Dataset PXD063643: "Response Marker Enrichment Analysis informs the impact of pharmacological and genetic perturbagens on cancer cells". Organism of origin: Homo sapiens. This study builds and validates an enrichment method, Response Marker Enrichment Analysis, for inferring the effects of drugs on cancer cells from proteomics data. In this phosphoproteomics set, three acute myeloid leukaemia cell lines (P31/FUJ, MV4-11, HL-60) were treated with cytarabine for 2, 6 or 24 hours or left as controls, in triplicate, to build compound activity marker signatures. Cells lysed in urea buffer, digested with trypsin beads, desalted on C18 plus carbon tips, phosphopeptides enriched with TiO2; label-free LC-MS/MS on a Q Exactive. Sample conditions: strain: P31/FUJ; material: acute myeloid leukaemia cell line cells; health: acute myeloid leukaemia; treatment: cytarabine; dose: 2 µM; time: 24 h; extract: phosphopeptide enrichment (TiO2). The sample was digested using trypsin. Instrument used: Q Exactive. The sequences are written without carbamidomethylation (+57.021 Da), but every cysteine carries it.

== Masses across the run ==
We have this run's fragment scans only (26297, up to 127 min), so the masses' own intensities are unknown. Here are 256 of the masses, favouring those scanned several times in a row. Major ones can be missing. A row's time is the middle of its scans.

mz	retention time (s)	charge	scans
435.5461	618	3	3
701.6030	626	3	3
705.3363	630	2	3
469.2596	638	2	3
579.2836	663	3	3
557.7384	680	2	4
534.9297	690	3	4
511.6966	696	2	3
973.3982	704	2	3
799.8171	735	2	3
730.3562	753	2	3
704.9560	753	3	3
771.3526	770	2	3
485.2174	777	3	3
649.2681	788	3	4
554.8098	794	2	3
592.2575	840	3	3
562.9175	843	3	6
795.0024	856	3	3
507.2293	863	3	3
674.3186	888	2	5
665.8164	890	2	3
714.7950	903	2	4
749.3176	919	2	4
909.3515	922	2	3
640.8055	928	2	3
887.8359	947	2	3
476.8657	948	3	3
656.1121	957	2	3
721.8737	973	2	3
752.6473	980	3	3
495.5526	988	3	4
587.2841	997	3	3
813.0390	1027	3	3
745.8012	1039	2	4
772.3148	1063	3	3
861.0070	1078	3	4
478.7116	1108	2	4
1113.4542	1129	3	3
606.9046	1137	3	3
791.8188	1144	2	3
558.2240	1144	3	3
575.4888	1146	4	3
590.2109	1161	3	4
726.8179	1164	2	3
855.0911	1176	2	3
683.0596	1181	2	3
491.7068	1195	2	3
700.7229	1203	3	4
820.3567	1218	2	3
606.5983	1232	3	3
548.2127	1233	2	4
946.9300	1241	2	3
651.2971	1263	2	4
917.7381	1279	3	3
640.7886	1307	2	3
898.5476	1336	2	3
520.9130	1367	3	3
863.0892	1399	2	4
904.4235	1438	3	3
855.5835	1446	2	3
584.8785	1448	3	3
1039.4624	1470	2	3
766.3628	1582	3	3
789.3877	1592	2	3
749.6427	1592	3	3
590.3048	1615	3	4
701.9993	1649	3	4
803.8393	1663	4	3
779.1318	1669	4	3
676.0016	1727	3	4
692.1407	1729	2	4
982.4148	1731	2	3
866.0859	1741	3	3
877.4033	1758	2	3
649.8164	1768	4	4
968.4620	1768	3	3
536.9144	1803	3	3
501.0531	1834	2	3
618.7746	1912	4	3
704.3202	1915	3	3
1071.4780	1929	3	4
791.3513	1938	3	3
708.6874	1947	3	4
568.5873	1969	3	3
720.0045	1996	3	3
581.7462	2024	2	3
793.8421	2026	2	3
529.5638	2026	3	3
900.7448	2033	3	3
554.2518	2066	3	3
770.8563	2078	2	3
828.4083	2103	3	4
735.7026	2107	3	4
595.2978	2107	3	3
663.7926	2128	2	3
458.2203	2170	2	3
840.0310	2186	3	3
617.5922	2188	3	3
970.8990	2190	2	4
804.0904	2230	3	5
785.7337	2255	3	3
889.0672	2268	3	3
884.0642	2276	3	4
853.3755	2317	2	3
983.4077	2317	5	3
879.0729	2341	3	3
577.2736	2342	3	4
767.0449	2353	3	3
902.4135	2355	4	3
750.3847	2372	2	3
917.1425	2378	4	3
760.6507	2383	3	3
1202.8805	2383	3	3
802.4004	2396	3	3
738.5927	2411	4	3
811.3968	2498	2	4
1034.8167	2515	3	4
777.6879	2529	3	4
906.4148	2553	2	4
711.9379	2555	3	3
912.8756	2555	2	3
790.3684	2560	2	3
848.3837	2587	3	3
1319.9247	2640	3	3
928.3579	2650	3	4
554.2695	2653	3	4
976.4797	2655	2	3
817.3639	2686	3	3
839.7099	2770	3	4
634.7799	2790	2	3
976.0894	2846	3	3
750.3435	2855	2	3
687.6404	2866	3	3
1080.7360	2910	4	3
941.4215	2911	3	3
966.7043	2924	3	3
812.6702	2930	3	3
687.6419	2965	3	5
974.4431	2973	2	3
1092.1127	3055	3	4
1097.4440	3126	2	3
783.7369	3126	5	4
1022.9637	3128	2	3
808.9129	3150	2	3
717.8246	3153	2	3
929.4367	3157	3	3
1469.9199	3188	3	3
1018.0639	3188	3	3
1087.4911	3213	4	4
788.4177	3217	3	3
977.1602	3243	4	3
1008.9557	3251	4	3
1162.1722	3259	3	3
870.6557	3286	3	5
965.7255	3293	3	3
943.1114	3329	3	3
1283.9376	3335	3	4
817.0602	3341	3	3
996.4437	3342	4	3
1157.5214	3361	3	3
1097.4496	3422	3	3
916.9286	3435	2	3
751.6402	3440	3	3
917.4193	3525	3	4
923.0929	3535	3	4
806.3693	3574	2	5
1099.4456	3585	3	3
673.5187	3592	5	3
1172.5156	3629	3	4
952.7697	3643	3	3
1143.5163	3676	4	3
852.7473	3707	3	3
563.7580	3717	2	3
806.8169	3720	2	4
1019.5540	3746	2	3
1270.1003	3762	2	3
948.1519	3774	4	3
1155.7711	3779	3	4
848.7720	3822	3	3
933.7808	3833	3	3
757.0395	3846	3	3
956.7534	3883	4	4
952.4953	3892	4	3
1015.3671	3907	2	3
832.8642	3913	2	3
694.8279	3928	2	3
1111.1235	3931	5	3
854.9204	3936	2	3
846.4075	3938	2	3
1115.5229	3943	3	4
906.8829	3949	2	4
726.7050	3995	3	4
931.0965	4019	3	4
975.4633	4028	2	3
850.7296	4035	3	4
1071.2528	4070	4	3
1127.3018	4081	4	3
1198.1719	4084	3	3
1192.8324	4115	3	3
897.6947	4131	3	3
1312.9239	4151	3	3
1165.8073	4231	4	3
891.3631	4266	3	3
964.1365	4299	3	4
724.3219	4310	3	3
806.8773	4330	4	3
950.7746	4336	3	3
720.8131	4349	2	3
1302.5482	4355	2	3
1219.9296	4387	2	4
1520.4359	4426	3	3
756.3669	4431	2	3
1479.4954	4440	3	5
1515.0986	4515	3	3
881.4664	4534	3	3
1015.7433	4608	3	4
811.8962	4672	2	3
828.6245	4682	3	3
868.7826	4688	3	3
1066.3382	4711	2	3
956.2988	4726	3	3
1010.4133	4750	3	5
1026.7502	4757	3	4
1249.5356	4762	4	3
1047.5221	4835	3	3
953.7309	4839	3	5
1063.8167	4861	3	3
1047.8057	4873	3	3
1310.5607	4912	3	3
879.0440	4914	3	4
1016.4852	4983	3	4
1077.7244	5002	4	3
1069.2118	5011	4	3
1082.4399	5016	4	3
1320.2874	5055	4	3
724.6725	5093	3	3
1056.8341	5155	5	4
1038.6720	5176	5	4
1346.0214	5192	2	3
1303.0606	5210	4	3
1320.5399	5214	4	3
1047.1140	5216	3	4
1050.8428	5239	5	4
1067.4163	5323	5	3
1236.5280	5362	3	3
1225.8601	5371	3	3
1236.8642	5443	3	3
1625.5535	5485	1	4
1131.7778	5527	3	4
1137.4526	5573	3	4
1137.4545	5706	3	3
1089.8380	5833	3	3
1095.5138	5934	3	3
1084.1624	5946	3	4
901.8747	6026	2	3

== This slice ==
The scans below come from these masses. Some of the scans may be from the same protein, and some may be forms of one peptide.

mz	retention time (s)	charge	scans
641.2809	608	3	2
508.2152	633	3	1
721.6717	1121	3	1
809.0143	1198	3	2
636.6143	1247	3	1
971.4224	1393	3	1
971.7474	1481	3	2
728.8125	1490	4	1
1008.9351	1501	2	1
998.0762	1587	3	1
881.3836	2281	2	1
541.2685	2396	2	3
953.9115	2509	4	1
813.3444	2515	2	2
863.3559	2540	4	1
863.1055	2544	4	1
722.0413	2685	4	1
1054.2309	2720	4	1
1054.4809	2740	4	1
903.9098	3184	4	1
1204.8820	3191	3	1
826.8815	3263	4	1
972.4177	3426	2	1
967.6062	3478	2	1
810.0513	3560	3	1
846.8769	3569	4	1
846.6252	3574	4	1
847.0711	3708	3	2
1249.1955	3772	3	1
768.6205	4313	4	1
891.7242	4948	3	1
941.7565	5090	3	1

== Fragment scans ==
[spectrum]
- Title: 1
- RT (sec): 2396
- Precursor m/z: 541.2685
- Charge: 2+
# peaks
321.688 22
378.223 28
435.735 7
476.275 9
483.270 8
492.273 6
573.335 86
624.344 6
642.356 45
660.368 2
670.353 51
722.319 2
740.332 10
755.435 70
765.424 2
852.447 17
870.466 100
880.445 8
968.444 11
Interpretation: IDIS(+79.97)PSTLR
Est. probability: 98%
Other possibilities: nothing close
Ions assigned: 321.69 -> y_6-H3PO4++; 378.22 -> y_7-H3PO4++; 435.74 -> y_8-H3PO4++; 476.28 -> y_4; 492.27 -> parent-H3PO4++; 573.34 -> y_5; 642.36 -> y_6-H3PO4; 722.32 -> y_6-H2O; 740.33 -> y_6; 755.44 -> y_7-H3PO4; 870.47 -> y_8-H3PO4; 968.44 -> y_8

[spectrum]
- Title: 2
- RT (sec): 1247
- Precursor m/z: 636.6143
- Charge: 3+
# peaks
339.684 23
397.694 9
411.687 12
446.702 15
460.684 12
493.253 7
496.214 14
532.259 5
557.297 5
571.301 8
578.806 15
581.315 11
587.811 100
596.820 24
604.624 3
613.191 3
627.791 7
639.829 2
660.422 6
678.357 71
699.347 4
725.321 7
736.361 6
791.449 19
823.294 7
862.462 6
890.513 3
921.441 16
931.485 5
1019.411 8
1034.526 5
Interpretation: ANSKS(+79.97)EGS(+79.97)PVLPHEPAK
Est. probability: 40%
Other possibilities: ANS(+79.97)KSEGS(+79.97)PVLPHEPAK [40%]; ANS(+79.97)KS(+79.97)EGSPVLPHEPAK [10%]
The fragments leave the site open.
Ions assigned for the leading candidate: 339.68 -> y_6++; 460.68 -> b_9-H3PO4++; 557.30 -> y_11-H3PO4++; 581.32 -> y_5; 678.36 -> y_6; 791.45 -> y_7; 823.29 -> b_8-H3PO4; 890.51 -> y_8; 1019.41 -> b_10-H3PO4

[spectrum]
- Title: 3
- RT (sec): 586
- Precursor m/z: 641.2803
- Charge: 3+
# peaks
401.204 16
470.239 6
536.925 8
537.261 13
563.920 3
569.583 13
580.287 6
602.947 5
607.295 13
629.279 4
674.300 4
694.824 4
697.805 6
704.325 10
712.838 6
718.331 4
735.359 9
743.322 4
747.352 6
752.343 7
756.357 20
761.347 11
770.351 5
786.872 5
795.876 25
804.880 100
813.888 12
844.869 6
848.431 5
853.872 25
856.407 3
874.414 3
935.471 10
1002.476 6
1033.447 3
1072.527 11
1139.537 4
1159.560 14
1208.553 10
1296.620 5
Interpretation: NTPSQHSHSIQHS(+79.97)PER
Est. probability: 99%
Other possibilities: nothing close
Ions assigned: 470.24 -> y_4-H3PO4; 580.29 -> y_10-H3PO4++; 607.30 -> y_5-H3PO4; 629.28 -> y_10++; 674.30 -> internal PSQHSH; 697.81 -> y_11++; 712.84 -> y_12-H3PO4++; 735.36 -> y_6-H3PO4; 752.34 -> b_7; 756.36 -> y_13-H3PO4++; 804.88 -> y_14-H3PO4++; 844.87 -> y_14-H2O++; 848.43 -> y_7-H3PO4; 853.87 -> y_14++; 935.47 -> y_8-H3PO4; 1033.45 -> y_8; 1072.53 -> y_9-H3PO4; 1159.56 -> y_10-H3PO4; 1296.62 -> y_11-H3PO4

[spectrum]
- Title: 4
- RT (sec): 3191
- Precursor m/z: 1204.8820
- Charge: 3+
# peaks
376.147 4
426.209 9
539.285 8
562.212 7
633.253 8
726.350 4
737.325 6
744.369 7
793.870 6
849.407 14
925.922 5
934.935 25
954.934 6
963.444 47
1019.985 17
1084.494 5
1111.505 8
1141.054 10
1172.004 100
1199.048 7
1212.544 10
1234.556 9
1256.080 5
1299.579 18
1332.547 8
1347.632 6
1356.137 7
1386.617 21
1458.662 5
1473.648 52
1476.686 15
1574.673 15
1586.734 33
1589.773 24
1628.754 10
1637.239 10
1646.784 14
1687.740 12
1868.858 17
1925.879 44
Interpretation: KIS(+79.97)ENSYSLDDLEIGPGQLSSSTFDSEKNESR
Est. probability: 45%
Other possibilities: KISENS(+79.97)YSLDDLEIGPGQLSSSTFDSEKNESR [35%]; KISENSYS(+79.97)LDDLEIGPGQLSSSTFDSEKNESR [5%]
The fragments leave the site open.
Ions assigned for the leading candidate: 737.33 -> y_13++; 744.37 -> y_6-H2O; 793.87 -> y_14++; 849.41 -> y_7; 925.92 -> y_17-H2O++; 934.94 -> y_17++; 954.93 -> y_18-NH3++; 963.44 -> y_18++; 1019.99 -> y_19++; 1084.49 -> y_20++; 1111.51 -> y_9; 1141.05 -> y_21++; 1212.54 -> y_10; 1234.56 -> b_11-H3PO4; 1256.08 -> y_23++; 1299.58 -> y_11; 1332.55 -> b_11; 1347.63 -> b_12-H3PO4; 1356.14 -> y_25++; 1386.62 -> y_12; 1473.65 -> y_13; 1476.69 -> b_13-H3PO4; 1574.67 -> b_13; 1586.73 -> y_14; 1589.77 -> b_14-H3PO4; 1637.24 -> y_30-H3PO4++; 1646.78 -> b_15-H3PO4; 1687.74 -> b_14; 1868.86 -> y_17; 1925.88 -> y_18

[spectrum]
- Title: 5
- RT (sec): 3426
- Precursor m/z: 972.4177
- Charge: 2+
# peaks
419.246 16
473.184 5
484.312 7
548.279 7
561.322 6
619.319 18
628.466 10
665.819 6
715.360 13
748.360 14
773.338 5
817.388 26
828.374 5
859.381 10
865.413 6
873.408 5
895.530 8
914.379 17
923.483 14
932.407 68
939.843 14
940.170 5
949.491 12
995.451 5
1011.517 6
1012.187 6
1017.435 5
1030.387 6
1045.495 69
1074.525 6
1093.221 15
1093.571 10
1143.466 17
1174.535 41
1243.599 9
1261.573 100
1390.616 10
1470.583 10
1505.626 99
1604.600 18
Interpretation: GIGLDESELDS(+79.97)EAELMR
Est. probability: 99%
Other possibilities: nothing close
Ions assigned: 419.25 -> y_3; 548.28 -> y_4; 619.32 -> y_5; 748.36 -> y_6; 817.39 -> y_7-H3PO4; 932.41 -> y_8-H3PO4; 1030.39 -> y_8; 1045.50 -> y_9-H3PO4; 1143.47 -> y_9; 1174.54 -> y_10-H3PO4; 1261.57 -> y_11-H3PO4; 1390.62 -> y_12-H3PO4; 1470.58 -> y_12-H2O; 1505.63 -> y_13-H3PO4

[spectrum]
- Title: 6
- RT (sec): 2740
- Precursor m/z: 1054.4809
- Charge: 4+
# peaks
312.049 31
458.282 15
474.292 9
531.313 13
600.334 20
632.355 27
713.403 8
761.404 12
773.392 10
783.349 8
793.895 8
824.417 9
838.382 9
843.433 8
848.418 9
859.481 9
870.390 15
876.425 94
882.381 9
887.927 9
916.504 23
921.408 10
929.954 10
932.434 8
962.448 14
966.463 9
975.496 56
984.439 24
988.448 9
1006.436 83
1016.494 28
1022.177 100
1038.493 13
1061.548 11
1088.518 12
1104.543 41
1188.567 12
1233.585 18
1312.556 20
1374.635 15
Interpretation: FRVQGEAVGNIQENTQT(+79.97)PTVQEESEEEEVDETGVEVK with an M+1 precursor
Est. probability: 30%
Other possibilities: FRVQGEAVGNIQENTQTPTVQEES(+79.97)EEEEVDETGVEVK with an M+1 precursor [15%]; FRVQGEAVGNIQENT(+79.97)QTPTVQEESEEEEVDETGVEVK with an M+1 precursor [5%]; FRVQGEAVGNIQENTQTPT(+79.97)VQEESEEEEVDETGVEVK with an M+1 precursor [5%]
The fragments leave the site open.
Ions assigned for the leading candidate: 474.29 -> y_4; 531.31 -> b_4; 632.36 -> y_6; 761.40 -> y_7; 876.43 -> y_8; 975.50 -> y_9; 1104.54 -> y_10; 1233.59 -> y_11

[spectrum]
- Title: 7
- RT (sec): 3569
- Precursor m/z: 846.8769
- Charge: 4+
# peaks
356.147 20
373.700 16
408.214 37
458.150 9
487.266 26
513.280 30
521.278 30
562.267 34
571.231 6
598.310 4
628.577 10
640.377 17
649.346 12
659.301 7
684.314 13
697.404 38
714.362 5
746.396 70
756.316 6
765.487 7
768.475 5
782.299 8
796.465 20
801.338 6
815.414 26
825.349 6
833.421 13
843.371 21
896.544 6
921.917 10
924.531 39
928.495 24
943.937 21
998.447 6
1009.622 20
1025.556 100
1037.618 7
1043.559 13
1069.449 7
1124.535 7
Interpretation: LLGS(+79.97)SEDLSSDSESHLPEEPAPLS(+79.97)PQQAFR with an M+1 precursor
Est. probability: 45%
Other possibilities: LLGSS(+79.97)EDLSSDSESHLPEEPAPLS(+79.97)PQQAFR with an M+1 precursor [45%]
The fragments leave the site open.
Ions assigned for the leading candidate: 356.15 -> internal PEE; 373.70 -> y_6++; 408.21 -> y_7-H3PO4++; 513.28 -> y_9-H3PO4++; 521.28 -> y_4; 562.27 -> y_9++; 649.35 -> y_5; 684.31 -> b_7-H3PO4; 746.40 -> y_6; 782.30 -> b_7; 815.41 -> y_7-H3PO4; 928.50 -> y_8-H3PO4; 1025.56 -> y_9-H3PO4; 1069.45 -> b_10

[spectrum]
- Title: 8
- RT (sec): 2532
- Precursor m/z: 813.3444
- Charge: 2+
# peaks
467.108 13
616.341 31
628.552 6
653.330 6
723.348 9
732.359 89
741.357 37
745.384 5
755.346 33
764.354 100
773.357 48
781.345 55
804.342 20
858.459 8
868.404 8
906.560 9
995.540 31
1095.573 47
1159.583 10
Interpretation: unidentified

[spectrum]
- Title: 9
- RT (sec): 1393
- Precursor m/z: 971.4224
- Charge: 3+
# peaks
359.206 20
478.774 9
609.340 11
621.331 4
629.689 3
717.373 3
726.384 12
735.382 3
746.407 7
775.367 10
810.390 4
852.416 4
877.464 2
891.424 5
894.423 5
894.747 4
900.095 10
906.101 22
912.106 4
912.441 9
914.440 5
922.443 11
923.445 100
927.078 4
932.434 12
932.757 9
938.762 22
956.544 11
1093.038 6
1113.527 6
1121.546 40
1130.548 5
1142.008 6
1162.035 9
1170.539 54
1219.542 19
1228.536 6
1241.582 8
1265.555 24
Interpretation: SGSGSVGNGSSRYS(+79.97)PSQNS(+79.97)PIHHIPSR
Est. probability: 55%
Other possibilities: SGSGSVGNGSSRYS(+79.97)PS(+79.97)QNSPIHHIPSR [15%]; SGSGSVGNGSS(+79.97)RYSPSQNS(+79.97)PIHHIPSR [5%]; SGSGSVGNGS(+79.97)SRYSPSQNS(+79.97)PIHHIPSR [5%]
The fragments leave the site open.
Ions assigned for the leading candidate: 359.21 -> y_3; 478.77 -> y_8++; 609.34 -> y_5; 726.38 -> y_13-H3PO4++; 746.41 -> y_6; 775.37 -> y_13++; 891.42 -> y_15-H3PO4++; 938.76 -> parent-H3PO4+++; 956.54 -> y_8; 1142.01 -> y_20-H3PO4++; 1170.54 -> y_21-H3PO4++; 1219.54 -> y_21++; 1228.54 -> b_24-H3PO4++; 1265.56 -> b_14-H3PO4

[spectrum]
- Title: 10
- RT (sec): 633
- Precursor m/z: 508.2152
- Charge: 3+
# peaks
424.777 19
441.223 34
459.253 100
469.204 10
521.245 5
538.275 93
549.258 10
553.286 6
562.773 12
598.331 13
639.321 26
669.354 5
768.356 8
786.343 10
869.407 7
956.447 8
Interpretation: YHS(+79.97)VSTETPHER
Est. probability: 90%
Other possibilities: YHSVS(+79.97)TETPHER [5%]
The fragments leave the site open.
Ions assigned for the leading candidate: 441.22 -> y_3; 521.25 -> y_4-NH3; 538.28 -> y_4; 562.77 -> y_10-H3PO4++; 639.32 -> y_5; 768.36 -> y_6; 786.34 -> b_7-H3PO4; 869.41 -> y_7; 956.45 -> y_8

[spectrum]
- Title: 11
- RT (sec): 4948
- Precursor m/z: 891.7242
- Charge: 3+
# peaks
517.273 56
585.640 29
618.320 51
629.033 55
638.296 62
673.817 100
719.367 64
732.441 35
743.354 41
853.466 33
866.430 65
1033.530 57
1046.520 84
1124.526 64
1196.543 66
Interpretation: SLNWSSFVDNT(+79.97)FAEEFTTQNQK
Est. probability: 25%
Other possibilities: SLNWSS(+79.97)FVDNTFAEEFTTQNQK [10%]; SLNWS(+79.97)SFVDNTFAEEFTTQNQK [10%]; S(+79.97)LNWSSFVDNTFAEEFTTQNQK [10%]
The fragments leave the site open.
Ions assigned for the leading candidate: 517.27 -> y_4; 618.32 -> y_5; 719.37 -> y_6; 866.43 -> y_7; 1124.53 -> y_9

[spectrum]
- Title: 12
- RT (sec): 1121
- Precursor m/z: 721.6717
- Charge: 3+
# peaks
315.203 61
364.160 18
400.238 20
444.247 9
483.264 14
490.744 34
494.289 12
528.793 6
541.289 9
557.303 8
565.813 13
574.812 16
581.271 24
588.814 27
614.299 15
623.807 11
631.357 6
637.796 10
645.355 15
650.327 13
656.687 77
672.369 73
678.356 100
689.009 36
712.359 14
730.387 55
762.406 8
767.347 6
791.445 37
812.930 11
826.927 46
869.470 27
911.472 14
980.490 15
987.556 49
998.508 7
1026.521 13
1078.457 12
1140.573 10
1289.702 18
Interpretation: VRANS(+79.97)KSEGS(+79.97)PVLPHEPAK
Est. probability: 45%
Other possibilities: VRANSKS(+79.97)EGS(+79.97)PVLPHEPAK [40%]
The fragments leave the site open.
Ions assigned for the leading candidate: 315.20 -> y_3; 364.16 -> internal PHE; 444.25 -> y_4; 494.29 -> y_9++; 528.79 -> y_10-H3PO4++; 557.30 -> y_11-H3PO4++; 637.80 -> b_12-H3PO4++; 678.36 -> y_6; 689.01 -> parent-H3PO4+++; 791.45 -> y_7; 911.47 -> b_9-H3PO4; 987.56 -> y_9; 1078.46 -> b_10-H3PO4

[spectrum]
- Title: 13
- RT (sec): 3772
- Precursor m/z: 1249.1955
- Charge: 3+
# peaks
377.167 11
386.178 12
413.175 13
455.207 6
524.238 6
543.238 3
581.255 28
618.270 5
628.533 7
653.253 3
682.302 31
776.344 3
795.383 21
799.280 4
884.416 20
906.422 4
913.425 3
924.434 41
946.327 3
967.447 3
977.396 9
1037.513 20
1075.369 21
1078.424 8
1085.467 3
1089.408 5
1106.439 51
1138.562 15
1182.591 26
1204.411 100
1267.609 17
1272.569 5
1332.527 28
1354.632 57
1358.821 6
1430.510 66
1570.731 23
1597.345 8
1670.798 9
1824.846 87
Interpretation: RNDS(+79.97)YTEEEPEWFSAGPTSQSETIELTGFDDK
Est. probability: 95%
Other possibilities: nothing close
Ions assigned: 377.17 -> y_3; 386.18 -> b_3; 524.24 -> y_4; 581.26 -> y_5; 682.30 -> y_6; 795.38 -> y_7; 799.28 -> b_6-H2O; 884.42 -> y_16++; 906.42 -> y_8-H2O; 924.43 -> y_8; 946.33 -> b_7; 977.40 -> b_8-H3PO4; 1037.51 -> y_9; 1075.37 -> b_8; 1106.44 -> b_9-H3PO4; 1138.56 -> y_10; 1204.41 -> b_9; 1267.61 -> y_11; 1332.53 -> b_11-H3PO4; 1354.63 -> y_12; 1430.51 -> b_11; 1824.85 -> y_17

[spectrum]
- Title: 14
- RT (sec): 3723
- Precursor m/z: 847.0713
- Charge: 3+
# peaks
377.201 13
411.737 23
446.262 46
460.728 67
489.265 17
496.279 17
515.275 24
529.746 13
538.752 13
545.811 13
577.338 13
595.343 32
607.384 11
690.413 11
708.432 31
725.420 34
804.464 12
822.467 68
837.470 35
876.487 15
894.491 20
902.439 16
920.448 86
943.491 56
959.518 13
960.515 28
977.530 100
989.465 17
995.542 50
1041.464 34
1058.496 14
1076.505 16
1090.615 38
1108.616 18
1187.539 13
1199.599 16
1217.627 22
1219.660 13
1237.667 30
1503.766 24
Interpretation: TPSPLVLEGTIEQSS(+79.97)PPLS(+79.97)PTTK
Est. probability: 85%
Other possibilities: TPSPLVLEGTIEQS(+79.97)SPPLS(+79.97)PTTK [15%]
The fragments leave the site open.
Ions assigned for the leading candidate: 411.74 -> y_8-H3PO4++; 446.26 -> y_4; 460.73 -> y_8++; 496.28 -> b_5; 515.28 -> y_5-H3PO4; 538.75 -> y_10-H3PO4++; 577.34 -> b_6-H2O; 595.34 -> b_6; 607.38 -> internal PSPLVL; 690.41 -> b_7-H2O; 708.43 -> b_7; 725.42 -> y_7-H3PO4; 822.47 -> y_8-H3PO4; 837.47 -> b_8; 876.49 -> b_9-H2O; 894.49 -> b_9; 902.44 -> y_8-H2O; 920.45 -> y_8; 977.53 -> b_10-H2O; 989.47 -> y_9-H3PO4; 995.54 -> b_10; 1076.51 -> y_10-H3PO4; 1090.62 -> b_11-H2O; 1108.62 -> b_11; 1219.66 -> b_12-H2O; 1237.67 -> b_12

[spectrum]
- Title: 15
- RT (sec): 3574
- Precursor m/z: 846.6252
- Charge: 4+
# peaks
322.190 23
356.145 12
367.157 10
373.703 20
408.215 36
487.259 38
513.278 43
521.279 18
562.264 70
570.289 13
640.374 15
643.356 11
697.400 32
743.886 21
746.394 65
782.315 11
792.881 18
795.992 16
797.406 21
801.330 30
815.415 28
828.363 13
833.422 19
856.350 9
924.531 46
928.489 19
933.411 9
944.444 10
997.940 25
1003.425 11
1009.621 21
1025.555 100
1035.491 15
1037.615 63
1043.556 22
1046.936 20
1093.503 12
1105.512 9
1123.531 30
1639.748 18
Interpretation: LLGS(+79.97)SEDLSSDSESHLPEEPAPLS(+79.97)PQQAFR
Est. probability: 45%
Other possibilities: LLGSS(+79.97)EDLSSDSESHLPEEPAPLS(+79.97)PQQAFR [40%]
The fragments leave the site open.
Ions assigned for the leading candidate: 322.19 -> y_2; 356.15 -> internal PEE; 373.70 -> y_6++; 408.22 -> y_7-H3PO4++; 513.28 -> y_9-H3PO4++; 521.28 -> y_4; 562.26 -> y_9++; 746.39 -> y_6; 797.41 -> b_8-H3PO4; 815.42 -> y_7-H3PO4; 928.49 -> y_8-H3PO4; 933.41 -> b_18-H3PO4++; 997.94 -> b_19-H3PO4++; 1025.56 -> y_9-H3PO4; 1046.94 -> b_19++; 1105.51 -> y_9-H2O; 1123.53 -> y_9; 1639.75 -> b_16-H3PO4

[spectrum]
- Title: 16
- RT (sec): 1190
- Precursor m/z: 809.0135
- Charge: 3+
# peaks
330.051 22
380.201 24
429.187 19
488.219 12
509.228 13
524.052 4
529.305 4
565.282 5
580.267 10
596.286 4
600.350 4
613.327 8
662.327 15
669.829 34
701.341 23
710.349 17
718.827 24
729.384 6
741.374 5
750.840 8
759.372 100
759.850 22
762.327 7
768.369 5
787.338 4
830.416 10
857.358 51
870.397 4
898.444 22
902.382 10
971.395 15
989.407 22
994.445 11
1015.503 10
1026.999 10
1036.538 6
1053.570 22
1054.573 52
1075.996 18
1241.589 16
Interpretation: PLEGSSSEDSPPEGQAPPSHS(+79.97)PR
Est. probability: 75%
Other possibilities: PLEGSSSEDSPPEGQAPPS(+79.97)HSPR [25%]
The fragments leave the site open.
Ions assigned for the leading candidate: 380.20 -> y_7-H3PO4++; 429.19 -> y_7++; 565.28 -> y_5-H3PO4; 580.27 -> internal PPEGQA; 662.33 -> y_6-H3PO4; 669.83 -> y_13-H3PO4++; 718.83 -> y_13++; 762.33 -> y_14++; 787.34 -> b_8; 830.42 -> y_8-H3PO4; 857.36 -> y_7; 902.38 -> b_9; 971.40 -> y_18++; 989.41 -> b_10; 994.45 -> y_20-H3PO4++; 1015.50 -> y_10-H3PO4; 1241.59 -> y_12-H3PO4

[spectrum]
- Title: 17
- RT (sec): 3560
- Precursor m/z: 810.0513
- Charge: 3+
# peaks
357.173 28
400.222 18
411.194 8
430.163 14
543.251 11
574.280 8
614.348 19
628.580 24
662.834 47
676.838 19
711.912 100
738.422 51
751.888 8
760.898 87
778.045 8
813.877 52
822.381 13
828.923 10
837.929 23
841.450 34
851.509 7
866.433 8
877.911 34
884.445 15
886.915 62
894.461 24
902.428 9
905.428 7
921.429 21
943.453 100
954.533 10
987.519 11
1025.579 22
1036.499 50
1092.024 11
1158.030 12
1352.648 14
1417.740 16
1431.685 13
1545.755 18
Interpretation: IDQWLEQYTQAIETAGRT(+79.97)PK
Est. probability: 70%
Other possibilities: IDQWLEQYTQAIET(+79.97)AGRTPK [20%]
The fragments leave the site open.
Ions assigned for the leading candidate: 357.17 -> b_3; 543.25 -> b_4; 676.84 -> y_12++; 813.88 -> y_14-NH3++; 822.38 -> y_14++; 837.93 -> y_15-H3PO4++; 841.45 -> y_8-H3PO4; 877.91 -> y_15-H2O++; 886.92 -> y_15++; 894.46 -> y_16-H3PO4++; 921.43 -> y_8-H2O; 943.45 -> y_16++; 954.53 -> y_9-H3PO4; 987.52 -> y_17-H3PO4++; 1025.58 -> y_10-H3PO4; 1036.50 -> y_17++; 1092.02 -> y_18-NH3++; 1158.03 -> y_19++; 1352.65 -> y_12; 1417.74 -> y_13-H3PO4

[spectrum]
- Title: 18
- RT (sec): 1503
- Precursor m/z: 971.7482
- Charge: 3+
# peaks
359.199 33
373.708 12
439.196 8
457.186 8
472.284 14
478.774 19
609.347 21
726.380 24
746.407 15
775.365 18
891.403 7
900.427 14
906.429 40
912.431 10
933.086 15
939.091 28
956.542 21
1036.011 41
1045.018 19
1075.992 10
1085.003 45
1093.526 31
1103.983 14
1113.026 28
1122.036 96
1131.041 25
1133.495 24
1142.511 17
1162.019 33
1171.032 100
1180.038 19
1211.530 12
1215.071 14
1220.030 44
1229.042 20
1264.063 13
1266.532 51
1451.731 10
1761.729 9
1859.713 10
Interpretation: S(+79.97)GSGSVGN(+0.98)GSSRYSPSQNS(+79.97)PIHHIPSR
Est. probability: 90%
Other possibilities: nothing close
Ions assigned: 359.20 -> y_3; 373.71 -> y_6++; 472.28 -> y_4; 478.77 -> y_8++; 609.35 -> y_5; 726.38 -> y_13-H3PO4++; 746.41 -> y_6; 775.37 -> y_13++; 891.40 -> y_15-H2O++; 900.43 -> y_15++; 939.09 -> parent-H3PO4+++; 956.54 -> y_8; 1045.02 -> y_19-H3PO4++; 1085.00 -> y_19-H2O++; 1103.98 -> b_22-H3PO4++; 1131.04 -> y_21-H3PO4++; 1142.51 -> y_20-H2O++; 1171.03 -> y_21-H2O++; 1180.04 -> y_21++; 1229.04 -> b_24-H3PO4++; 1264.06 -> y_23-H2O++; 1266.53 -> b_14-H3PO4; 1451.73 -> y_13-H3PO4; 1859.71 -> b_19-H3PO4

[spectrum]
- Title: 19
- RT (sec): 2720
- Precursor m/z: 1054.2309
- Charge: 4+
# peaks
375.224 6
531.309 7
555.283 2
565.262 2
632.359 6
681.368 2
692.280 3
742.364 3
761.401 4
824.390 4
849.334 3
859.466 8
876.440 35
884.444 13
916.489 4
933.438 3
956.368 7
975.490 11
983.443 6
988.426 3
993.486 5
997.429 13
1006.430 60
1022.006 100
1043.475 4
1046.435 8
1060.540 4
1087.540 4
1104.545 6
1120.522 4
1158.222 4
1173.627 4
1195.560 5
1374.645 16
Interpretation: FRVQGEAVGNIQENTQT(+79.97)PTVQEESEEEEVDETGVEVK
Est. probability: 30%
Other possibilities: FRVQGEAVGNIQENTQTPTVQEES(+79.97)EEEEVDETGVEVK [15%]; FRVQGEAVGNIQENT(+79.97)QTPTVQEESEEEEVDETGVEVK [5%]; FRVQGEAVGNIQENTQTPT(+79.97)VQEESEEEEVDETGVEVK [5%]
The fragments leave the site open.
Ions assigned for the leading candidate: 375.22 -> y_3; 531.31 -> b_4; 632.36 -> y_6; 761.40 -> y_7; 876.44 -> y_8; 975.49 -> y_9; 1104.55 -> y_10

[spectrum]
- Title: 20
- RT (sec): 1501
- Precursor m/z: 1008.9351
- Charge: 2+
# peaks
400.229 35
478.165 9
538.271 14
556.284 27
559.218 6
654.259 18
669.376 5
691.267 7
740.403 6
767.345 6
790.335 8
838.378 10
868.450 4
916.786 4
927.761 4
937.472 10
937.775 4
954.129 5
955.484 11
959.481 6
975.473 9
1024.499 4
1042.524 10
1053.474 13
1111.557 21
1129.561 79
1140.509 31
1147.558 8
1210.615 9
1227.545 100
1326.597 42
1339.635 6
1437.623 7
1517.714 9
Interpretation: NVSTCEVSSSQAISS(+79.97)PQR
Est. probability: 90%
Other possibilities: NVSTCEVSSSQAIS(+79.97)SPQR [10%]
The fragments leave the site open.
Ions assigned for the leading candidate: 400.23 -> y_3; 556.28 -> y_5-H3PO4; 654.26 -> y_5; 669.38 -> y_6-H3PO4; 691.27 -> b_6; 740.40 -> y_7-H3PO4; 767.35 -> y_6; 790.34 -> b_7; 838.38 -> y_7; 868.45 -> y_8-H3PO4; 955.48 -> y_9-H3PO4; 1042.52 -> y_10-H3PO4; 1053.47 -> y_9; 1129.56 -> y_11-H3PO4; 1140.51 -> y_10; 1227.55 -> y_11; 1326.60 -> y_12; 1437.62 -> y_13-H2O; 1517.71 -> y_14-H3PO4

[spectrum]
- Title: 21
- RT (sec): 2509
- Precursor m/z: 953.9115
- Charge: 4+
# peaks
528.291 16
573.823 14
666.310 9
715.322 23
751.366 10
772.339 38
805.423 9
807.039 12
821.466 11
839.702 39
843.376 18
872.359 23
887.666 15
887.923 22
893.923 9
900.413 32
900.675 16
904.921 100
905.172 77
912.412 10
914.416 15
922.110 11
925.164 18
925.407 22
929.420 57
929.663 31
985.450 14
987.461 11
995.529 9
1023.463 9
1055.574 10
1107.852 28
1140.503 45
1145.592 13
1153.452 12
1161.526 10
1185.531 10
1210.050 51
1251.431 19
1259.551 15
Interpretation: S(+79.97)PEGEQEDRPGLHAYEKEDS(+79.97)DEVHLEELSLSK
Est. probability: 35%
Other possibilities: S(+79.97)PEGEQEDRPGLHAY(+79.97)EKEDSDEVHLEELSLSK [20%]
The fragments leave the site open.
Ions assigned for the leading candidate: 528.29 -> y_9++; 805.42 -> y_7; 929.42 -> parent-H3PO4++++; 929.66 -> parent-H3PO4++++ isotope; 1055.57 -> y_9; 1140.50 -> y_29+++

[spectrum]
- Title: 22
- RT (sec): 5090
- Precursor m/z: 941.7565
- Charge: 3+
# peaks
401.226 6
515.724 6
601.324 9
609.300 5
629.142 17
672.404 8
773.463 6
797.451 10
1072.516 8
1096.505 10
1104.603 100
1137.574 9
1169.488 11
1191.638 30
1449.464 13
Interpretation: GNSSS(+79.97)PAPAASITS(+79.97)MLSPSFTPTSVIR
Est. probability: 10%
Other possibilities: GNSSS(+79.97)PAPAAS(+79.97)ITSMLSPSFTPTSVIR [10%]; GNSS(+79.97)S(+79.97)PAPAASITSMLSPSFTPTSVIR [10%]; GNS(+79.97)SS(+79.97)PAPAASITSMLSPSFTPTSVIR [5%]
The fragments leave the site open.
Ions assigned for the leading candidate: 672.40 -> y_6; 773.46 -> y_7; 1104.60 -> y_10; 1191.64 -> y_11

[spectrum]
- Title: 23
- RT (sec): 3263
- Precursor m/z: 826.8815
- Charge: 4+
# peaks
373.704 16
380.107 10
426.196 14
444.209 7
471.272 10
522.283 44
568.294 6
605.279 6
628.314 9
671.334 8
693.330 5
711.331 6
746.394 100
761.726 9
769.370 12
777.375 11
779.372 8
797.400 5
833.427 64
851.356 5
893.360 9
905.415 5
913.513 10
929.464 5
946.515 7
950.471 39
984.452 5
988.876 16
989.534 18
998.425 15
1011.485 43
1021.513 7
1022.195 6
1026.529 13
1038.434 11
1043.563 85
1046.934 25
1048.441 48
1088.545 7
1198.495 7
Interpretation: LLGS(+79.97)SEDLSSDSESHLPEEPAPLSPQQAFR with an M+1 precursor
Est. probability: 15%
Other possibilities: LLGSS(+79.97)EDLSSDSESHLPEEPAPLSPQQAFR with an M+1 precursor [15%]; LLGSSEDLS(+79.97)SDSESHLPEEPAPLSPQQAFR with an M+1 precursor [10%]; LLGSSEDLSSDS(+79.97)ESHLPEEPAPLSPQQAFR with an M+1 precursor [5%]
The fragments leave the site open.
Ions assigned for the leading candidate: 373.70 -> y_6++; 522.28 -> y_9++; 746.39 -> y_6; 797.40 -> b_8-H3PO4; 833.43 -> y_7; 946.52 -> y_8; 1026.53 -> y_9-NH3; 1043.56 -> y_9; 1046.93 -> b_19++

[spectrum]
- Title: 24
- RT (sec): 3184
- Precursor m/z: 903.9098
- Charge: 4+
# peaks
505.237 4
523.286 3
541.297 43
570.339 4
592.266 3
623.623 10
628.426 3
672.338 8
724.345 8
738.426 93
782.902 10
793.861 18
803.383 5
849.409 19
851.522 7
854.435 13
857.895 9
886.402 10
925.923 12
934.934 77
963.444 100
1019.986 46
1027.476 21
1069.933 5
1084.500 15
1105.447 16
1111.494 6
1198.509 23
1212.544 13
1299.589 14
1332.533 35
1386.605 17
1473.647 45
Interpretation: KISENS(+79.97)YSLDDLEIGPGQLSSSTFDSEKNESR
Est. probability: 25%
Other possibilities: KISENSY(+79.97)SLDDLEIGPGQLSSSTFDSEKNESR [25%]; KIS(+79.97)ENSYSLDDLEIGPGQLSSSTFDSEKNESR [20%]; KISENSYS(+79.97)LDDLEIGPGQLSSSTFDSEKNESR [20%]
The fragments leave the site open.
Ions assigned for the leading candidate: 505.24 -> y_4; 623.62 -> y_17+++; 793.86 -> y_14++; 849.41 -> y_7; 857.90 -> y_15++; 886.40 -> y_16++; 925.92 -> y_17-H2O++; 934.93 -> y_17++; 963.44 -> y_18++; 1019.99 -> y_19++; 1084.50 -> y_20++; 1111.49 -> y_9; 1212.54 -> y_10; 1299.59 -> y_11; 1332.53 -> b_11; 1386.61 -> y_12; 1473.65 -> y_13

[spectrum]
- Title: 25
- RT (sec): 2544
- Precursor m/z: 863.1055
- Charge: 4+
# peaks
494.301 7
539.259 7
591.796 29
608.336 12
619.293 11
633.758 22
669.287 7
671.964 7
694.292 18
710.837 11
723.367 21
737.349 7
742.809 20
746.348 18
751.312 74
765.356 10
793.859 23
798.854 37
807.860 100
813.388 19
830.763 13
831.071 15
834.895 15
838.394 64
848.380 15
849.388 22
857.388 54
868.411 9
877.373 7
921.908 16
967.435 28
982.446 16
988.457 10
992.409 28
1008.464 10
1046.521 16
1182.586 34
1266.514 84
Interpretation: SKEGHSLEM(+15.99)ENENLVENGADS(+79.97)DEDDNSFLK with an M+1 precursor
Est. probability: 60%
Other possibilities: SKEGHSLEM(+15.99)ENENLVEN(+0.98)GADS(+79.97)DEDDNSFLK [30%]
A deamidated peptide is hard to tell from a heavier isotope of the unmodified one.
Ions assigned for the leading candidate: 494.30 -> y_4; 539.26 -> b_5; 608.34 -> y_5; 633.76 -> y_11-H3PO4++; 671.96 -> b_18+++; 694.29 -> b_12++; 723.37 -> y_6; 742.81 -> b_13-NH3++; 751.31 -> b_13++; 798.85 -> b_14-H2O++; 807.86 -> b_14++; 838.39 -> y_7; 848.38 -> b_15-H2O++; 857.39 -> b_15++; 868.41 -> b_8; 921.91 -> b_16++; 967.44 -> y_8; 1266.51 -> y_11-H3PO4

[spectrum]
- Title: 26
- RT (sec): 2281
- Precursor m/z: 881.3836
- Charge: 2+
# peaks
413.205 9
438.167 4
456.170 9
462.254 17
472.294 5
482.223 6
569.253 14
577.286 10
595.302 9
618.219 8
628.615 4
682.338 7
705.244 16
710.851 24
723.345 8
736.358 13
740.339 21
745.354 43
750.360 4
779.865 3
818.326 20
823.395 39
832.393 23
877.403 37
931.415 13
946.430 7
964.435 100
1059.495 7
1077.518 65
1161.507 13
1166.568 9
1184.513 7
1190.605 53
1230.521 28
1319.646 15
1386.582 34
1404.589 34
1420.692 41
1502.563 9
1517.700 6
Interpretation: SSS(+79.97)TELLSHYDSDIK
Est. probability: 70%
Other possibilities: S(+79.97)SSTELLSHYDSDIK [25%]
The fragments leave the site open.
Ions assigned for the leading candidate: 462.25 -> y_4; 577.29 -> y_5; 710.85 -> y_12++; 740.34 -> y_6; 745.35 -> y_13-H3PO4++; 832.39 -> parent-H3PO4++; 877.40 -> y_7; 946.43 -> y_8-H2O; 964.44 -> y_8; 1077.52 -> y_9; 1190.61 -> y_10; 1319.65 -> y_11; 1404.59 -> b_13-H3PO4; 1420.69 -> y_12; 1502.56 -> b_13

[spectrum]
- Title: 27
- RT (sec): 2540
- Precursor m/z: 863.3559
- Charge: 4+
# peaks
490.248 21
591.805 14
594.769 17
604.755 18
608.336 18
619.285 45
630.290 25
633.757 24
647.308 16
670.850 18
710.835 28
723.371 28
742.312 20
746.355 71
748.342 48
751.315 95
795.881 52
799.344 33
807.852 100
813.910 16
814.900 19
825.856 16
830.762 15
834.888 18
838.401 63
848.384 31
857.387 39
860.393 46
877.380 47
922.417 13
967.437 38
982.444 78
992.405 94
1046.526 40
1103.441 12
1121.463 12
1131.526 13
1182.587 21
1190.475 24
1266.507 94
Interpretation: SKEGHSLEM(+15.99)ENENLVENGADS(+79.97)DEDDNSFLK with an M+2 precursor
Est. probability: 50%
Other possibilities: SKEGHSLEM(+15.99)ENENLVEN(+0.98)GADS(+79.97)DEDDNSFLK with an M+1 precursor [40%]
A deamidated peptide is hard to tell from a heavier isotope of the unmodified one.
Ions assigned for the leading candidate: 608.34 -> y_5; 633.76 -> y_11-H3PO4++; 723.37 -> y_6; 742.31 -> b_13-H2O++; 751.32 -> b_13++; 799.34 -> b_14-NH3++; 807.85 -> b_14++; 838.40 -> y_7; 848.38 -> b_15-H2O++; 857.39 -> b_15++; 967.44 -> y_8; 982.44 -> y_18-H3PO4++; 1266.51 -> y_11-H3PO4

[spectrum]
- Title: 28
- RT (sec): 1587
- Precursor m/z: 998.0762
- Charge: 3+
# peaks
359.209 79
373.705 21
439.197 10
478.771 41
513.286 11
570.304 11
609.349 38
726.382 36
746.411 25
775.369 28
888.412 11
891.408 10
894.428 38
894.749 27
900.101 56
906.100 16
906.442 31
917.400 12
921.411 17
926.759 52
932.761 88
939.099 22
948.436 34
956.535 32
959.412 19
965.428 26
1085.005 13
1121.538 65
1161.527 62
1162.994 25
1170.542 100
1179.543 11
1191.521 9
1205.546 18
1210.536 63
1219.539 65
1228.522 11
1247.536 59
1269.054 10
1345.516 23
Interpretation: SGS(+79.97)GSVGNGSSRYS(+79.97)PSQNS(+79.97)PIHHIPSR
Est. probability: 30%
Other possibilities: S(+79.97)GSGSVGNGSSRYS(+79.97)PSQNS(+79.97)PIHHIPSR [25%]; SGSGS(+79.97)VGNGSSRYS(+79.97)PSQNS(+79.97)PIHHIPSR [10%]
The fragments leave the site open.
Ions assigned for the leading candidate: 359.21 -> y_3; 373.71 -> y_6++; 478.77 -> y_8++; 513.29 -> y_9-H3PO4++; 570.30 -> y_10-H3PO4++; 609.35 -> y_5; 726.38 -> y_13-H3PO4++; 746.41 -> y_6; 775.37 -> y_13++; 891.41 -> y_15-H3PO4++; 956.54 -> y_8; 965.43 -> parent-H3PO4+++; 1085.01 -> y_19-H3PO4++; 1170.54 -> y_21-H3PO4++; 1210.54 -> y_21-H2O++; 1219.54 -> y_21++; 1269.05 -> y_22++; 1345.52 -> b_14-H3PO4

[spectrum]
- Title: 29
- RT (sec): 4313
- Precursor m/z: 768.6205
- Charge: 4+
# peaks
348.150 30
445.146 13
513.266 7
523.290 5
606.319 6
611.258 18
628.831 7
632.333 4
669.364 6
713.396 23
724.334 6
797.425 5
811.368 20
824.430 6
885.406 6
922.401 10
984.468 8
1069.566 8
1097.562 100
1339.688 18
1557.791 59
Interpretation: FAELPEFRPEEVLPS(+79.97)PTLQSLATS(+79.97)PR
Est. probability: 45%
Other possibilities: FAELPEFRPEEVLPS(+79.97)PTLQSLAT(+79.97)SPR [5%]
The fragments leave the site open.
Ions assigned for the leading candidate: 348.15 -> b_3; 611.26 -> y_5; 713.40 -> y_7-H3PO4; 724.33 -> y_6; 811.37 -> y_7; 922.40 -> y_8-NH3; 1069.57 -> b_9-H2O; 1557.79 -> b_13

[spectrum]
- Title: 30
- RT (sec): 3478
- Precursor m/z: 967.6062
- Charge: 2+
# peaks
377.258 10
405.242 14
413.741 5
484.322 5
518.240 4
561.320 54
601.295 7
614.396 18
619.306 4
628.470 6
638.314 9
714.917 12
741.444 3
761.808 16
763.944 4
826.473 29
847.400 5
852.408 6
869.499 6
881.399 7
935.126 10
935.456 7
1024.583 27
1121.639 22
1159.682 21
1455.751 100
Interpretation: no confident match

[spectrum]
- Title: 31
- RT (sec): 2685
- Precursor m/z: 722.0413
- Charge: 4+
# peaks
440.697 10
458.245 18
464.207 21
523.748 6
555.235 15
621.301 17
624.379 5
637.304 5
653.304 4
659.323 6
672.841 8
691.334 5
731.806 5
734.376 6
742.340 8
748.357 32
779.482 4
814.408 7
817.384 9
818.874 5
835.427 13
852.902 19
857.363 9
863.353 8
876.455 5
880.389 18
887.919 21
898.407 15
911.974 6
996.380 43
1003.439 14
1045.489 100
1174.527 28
Interpretation: SLLSHEFQDET(+79.97)DT(+79.97)EEETLYSSKH
Est. probability: 25%
Other possibilities: S(+79.97)LLSHEFQDETDT(+79.97)EEETLYSSKH [10%]; SLLS(+79.97)HEFQDETDT(+79.97)EEETLYSSKH [10%]
The fragments leave the site open.
Ions assigned for the leading candidate: 621.30 -> y_5; 653.30 -> y_11-H3PO4++; 734.38 -> y_6; 814.41 -> b_7; 835.43 -> y_7

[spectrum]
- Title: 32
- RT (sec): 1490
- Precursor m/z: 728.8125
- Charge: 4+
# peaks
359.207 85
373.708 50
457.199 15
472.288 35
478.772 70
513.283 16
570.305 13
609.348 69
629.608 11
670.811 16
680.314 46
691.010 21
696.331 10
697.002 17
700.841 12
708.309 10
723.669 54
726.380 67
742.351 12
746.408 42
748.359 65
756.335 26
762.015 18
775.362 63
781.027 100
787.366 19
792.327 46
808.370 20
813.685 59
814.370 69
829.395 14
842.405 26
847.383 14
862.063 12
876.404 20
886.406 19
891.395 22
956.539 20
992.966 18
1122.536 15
Interpretation: SGSGSVGNGSSRYS(+79.97)PSQNS(+79.97)PIHHIPSR
Est. probability: 40%
Other possibilities: SGSGS(+79.97)VGNGSSRYSPSQNS(+79.97)PIHHIPSR [15%]; SGS(+79.97)GSVGNGSSRYSPSQNS(+79.97)PIHHIPSR [10%]; S(+79.97)GSGSVGNGSSRYSPSQNS(+79.97)PIHHIPSR [10%]
The fragments leave the site open.
Ions assigned for the leading candidate: 359.21 -> y_3; 373.71 -> y_6++; 457.20 -> b_6-H2O; 472.29 -> y_4; 478.77 -> y_8++; 513.28 -> y_9-H3PO4++; 570.31 -> y_10-H3PO4++; 609.35 -> y_5; 708.31 -> y_17+++; 726.38 -> y_13-H3PO4++; 746.41 -> y_6; 756.34 -> y_19+++; 775.36 -> y_13++; 891.40 -> y_15-H3PO4++; 956.54 -> y_8

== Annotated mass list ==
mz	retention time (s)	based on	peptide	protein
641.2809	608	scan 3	NTPSQHSHSIQHS(+79.97)PER	BCLAF1
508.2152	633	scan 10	YHS(+79.97)VSTETPHER (site uncertain)	TBC1D1
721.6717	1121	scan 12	VRANS(+79.97)KSEGS(+79.97)PVLPHEPAK (site uncertain)	TNIK
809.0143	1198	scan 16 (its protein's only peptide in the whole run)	PLEGSSSEDSPPEGQAPPSHS(+79.97)PR (site uncertain)	GTF3C1 (rests on one peptide)
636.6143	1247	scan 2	ANSKS(+79.97)EGS(+79.97)PVLPHEPAK (site uncertain)	TNIK
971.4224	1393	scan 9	SGSGSVGNGSSRYS(+79.97)PSQNS(+79.97)PIHHIPSR (uncertain)	BCLAF1, if the peptide is right
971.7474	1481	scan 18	S(+79.97)GSGSVGN(+0.98)GSSRYSPSQNS(+79.97)PIHHIPSR	BCLAF1
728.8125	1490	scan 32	SGSGSVGNGSSRYS(+79.97)PSQNS(+79.97)PIHHIPSR (only a guess)	BCLAF1, if the peptide is right
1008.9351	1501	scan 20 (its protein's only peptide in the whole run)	NVSTCEVSSSQAISS(+79.97)PQR (site uncertain)	HIPK2 (rests on one peptide)
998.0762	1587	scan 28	SGS(+79.97)GSVGNGSSRYS(+79.97)PSQNS(+79.97)PIHHIPSR (only a guess)	BCLAF1, if the peptide is right
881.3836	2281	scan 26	SSS(+79.97)TELLSHYDSDIK (site uncertain)	ARHGAP15
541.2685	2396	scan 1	IDIS(+79.97)PSTLR	BCLAF1
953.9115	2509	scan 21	S(+79.97)PEGEQEDRPGLHAYEKEDS(+79.97)DEVHLEELSLSK (only a guess)	LSP1, if the peptide is right
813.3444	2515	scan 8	unknown	-
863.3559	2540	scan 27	SKEGHSLEM(+15.99)ENENLVENGADS(+79.97)DEDDNSFLK with an M+2 precursor (uncertain)	LIMA1
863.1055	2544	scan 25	SKEGHSLEM(+15.99)ENENLVENGADS(+79.97)DEDDNSFLK with an M+1 precursor (uncertain)	LIMA1
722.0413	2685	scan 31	SLLSHEFQDET(+79.97)DT(+79.97)EEETLYSSKH (only a guess)	CPD, if the peptide is right
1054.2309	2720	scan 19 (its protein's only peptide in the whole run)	FRVQGEAVGNIQENTQT(+79.97)PTVQEESEEEEVDETGVEVK (only a guess)	NACA2, if the peptide is right (rests on one peptide)
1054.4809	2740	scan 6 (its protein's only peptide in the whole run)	FRVQGEAVGNIQENTQT(+79.97)PTVQEESEEEEVDETGVEVK with an M+1 precursor (only a guess)	NACA2, if the peptide is right (rests on one peptide)
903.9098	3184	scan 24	KISENS(+79.97)YSLDDLEIGPGQLSSSTFDSEKNESR (site uncertain)	LIMA1
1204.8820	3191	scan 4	KIS(+79.97)ENSYSLDDLEIGPGQLSSSTFDSEKNESR (site uncertain)	LIMA1
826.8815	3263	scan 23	LLGS(+79.97)SEDLSSDSESHLPEEPAPLSPQQAFR with an M+1 precursor (only a guess)	TBC1D1, if the peptide is right
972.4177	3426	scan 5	GIGLDESELDS(+79.97)EAELMR	TGS1
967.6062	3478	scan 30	unknown	-
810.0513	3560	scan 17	IDQWLEQYTQAIETAGRT(+79.97)PK (site uncertain)	LSP1
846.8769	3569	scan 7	LLGS(+79.97)SEDLSSDSESHLPEEPAPLS(+79.97)PQQAFR with an M+1 precursor (site uncertain)	TBC1D1
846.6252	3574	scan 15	LLGS(+79.97)SEDLSSDSESHLPEEPAPLS(+79.97)PQQAFR (site uncertain)	TBC1D1
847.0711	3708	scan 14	TPSPLVLEGTIEQSS(+79.97)PPLS(+79.97)PTTK (site uncertain)	LSP1
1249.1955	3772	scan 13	RNDS(+79.97)YTEEEPEWFSAGPTSQSETIELTGFDDK	EIF4ENIF1
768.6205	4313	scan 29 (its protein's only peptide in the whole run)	FAELPEFRPEEVLPS(+79.97)PTLQSLATS(+79.97)PR (only a guess)	CIC, if the peptide is right (rests on one peptide)
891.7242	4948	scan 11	SLNWSSFVDNT(+79.97)FAEEFTTQNQK (only a guess)	LIMA1, if the peptide is right
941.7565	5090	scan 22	GNSSS(+79.97)PAPAASITS(+79.97)MLSPSFTPTSVIR (only a guess)	EIF4ENIF1, if the peptide is right

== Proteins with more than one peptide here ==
- Scans 1, 3 and 18: 3 peptides of Bcl-2-associated transcription factor 1 (BCLAF1, Q9NYF8). These scans cover residues 256-298 and 655-663 of its 920 residues. Scans 9, 28 and 32 may belong here too.
- Scans 2 and 12: 2 peptides of TRAF2 and NCK-interacting protein kinase (TNIK, Q9UKE5). These scans cover residues 760-778 of its 1360 residues.
- Scans 4, 24, 25 and 27: 2 peptides of LIM domain and actin-binding protein 1 (LIMA1, Q9UHB6). These scans cover residues 223-254 and 666-695 of its 759 residues. Scan 11 may belong here too.
- Scans 7, 10 and 15: 2 peptides of TBC1 domain family member 1 (TBC1D1, Q86TI0). These scans cover residues 562-591 and 625-636 of its 1168 residues. Scan 23 may belong here too.
- Scans 14 and 17: 2 peptides of Lymphocyte-specific protein 1 (LSP1, P33241). These scans cover residues 175-197 and 227-246 of its 339 residues. Scan 21 may belong here too.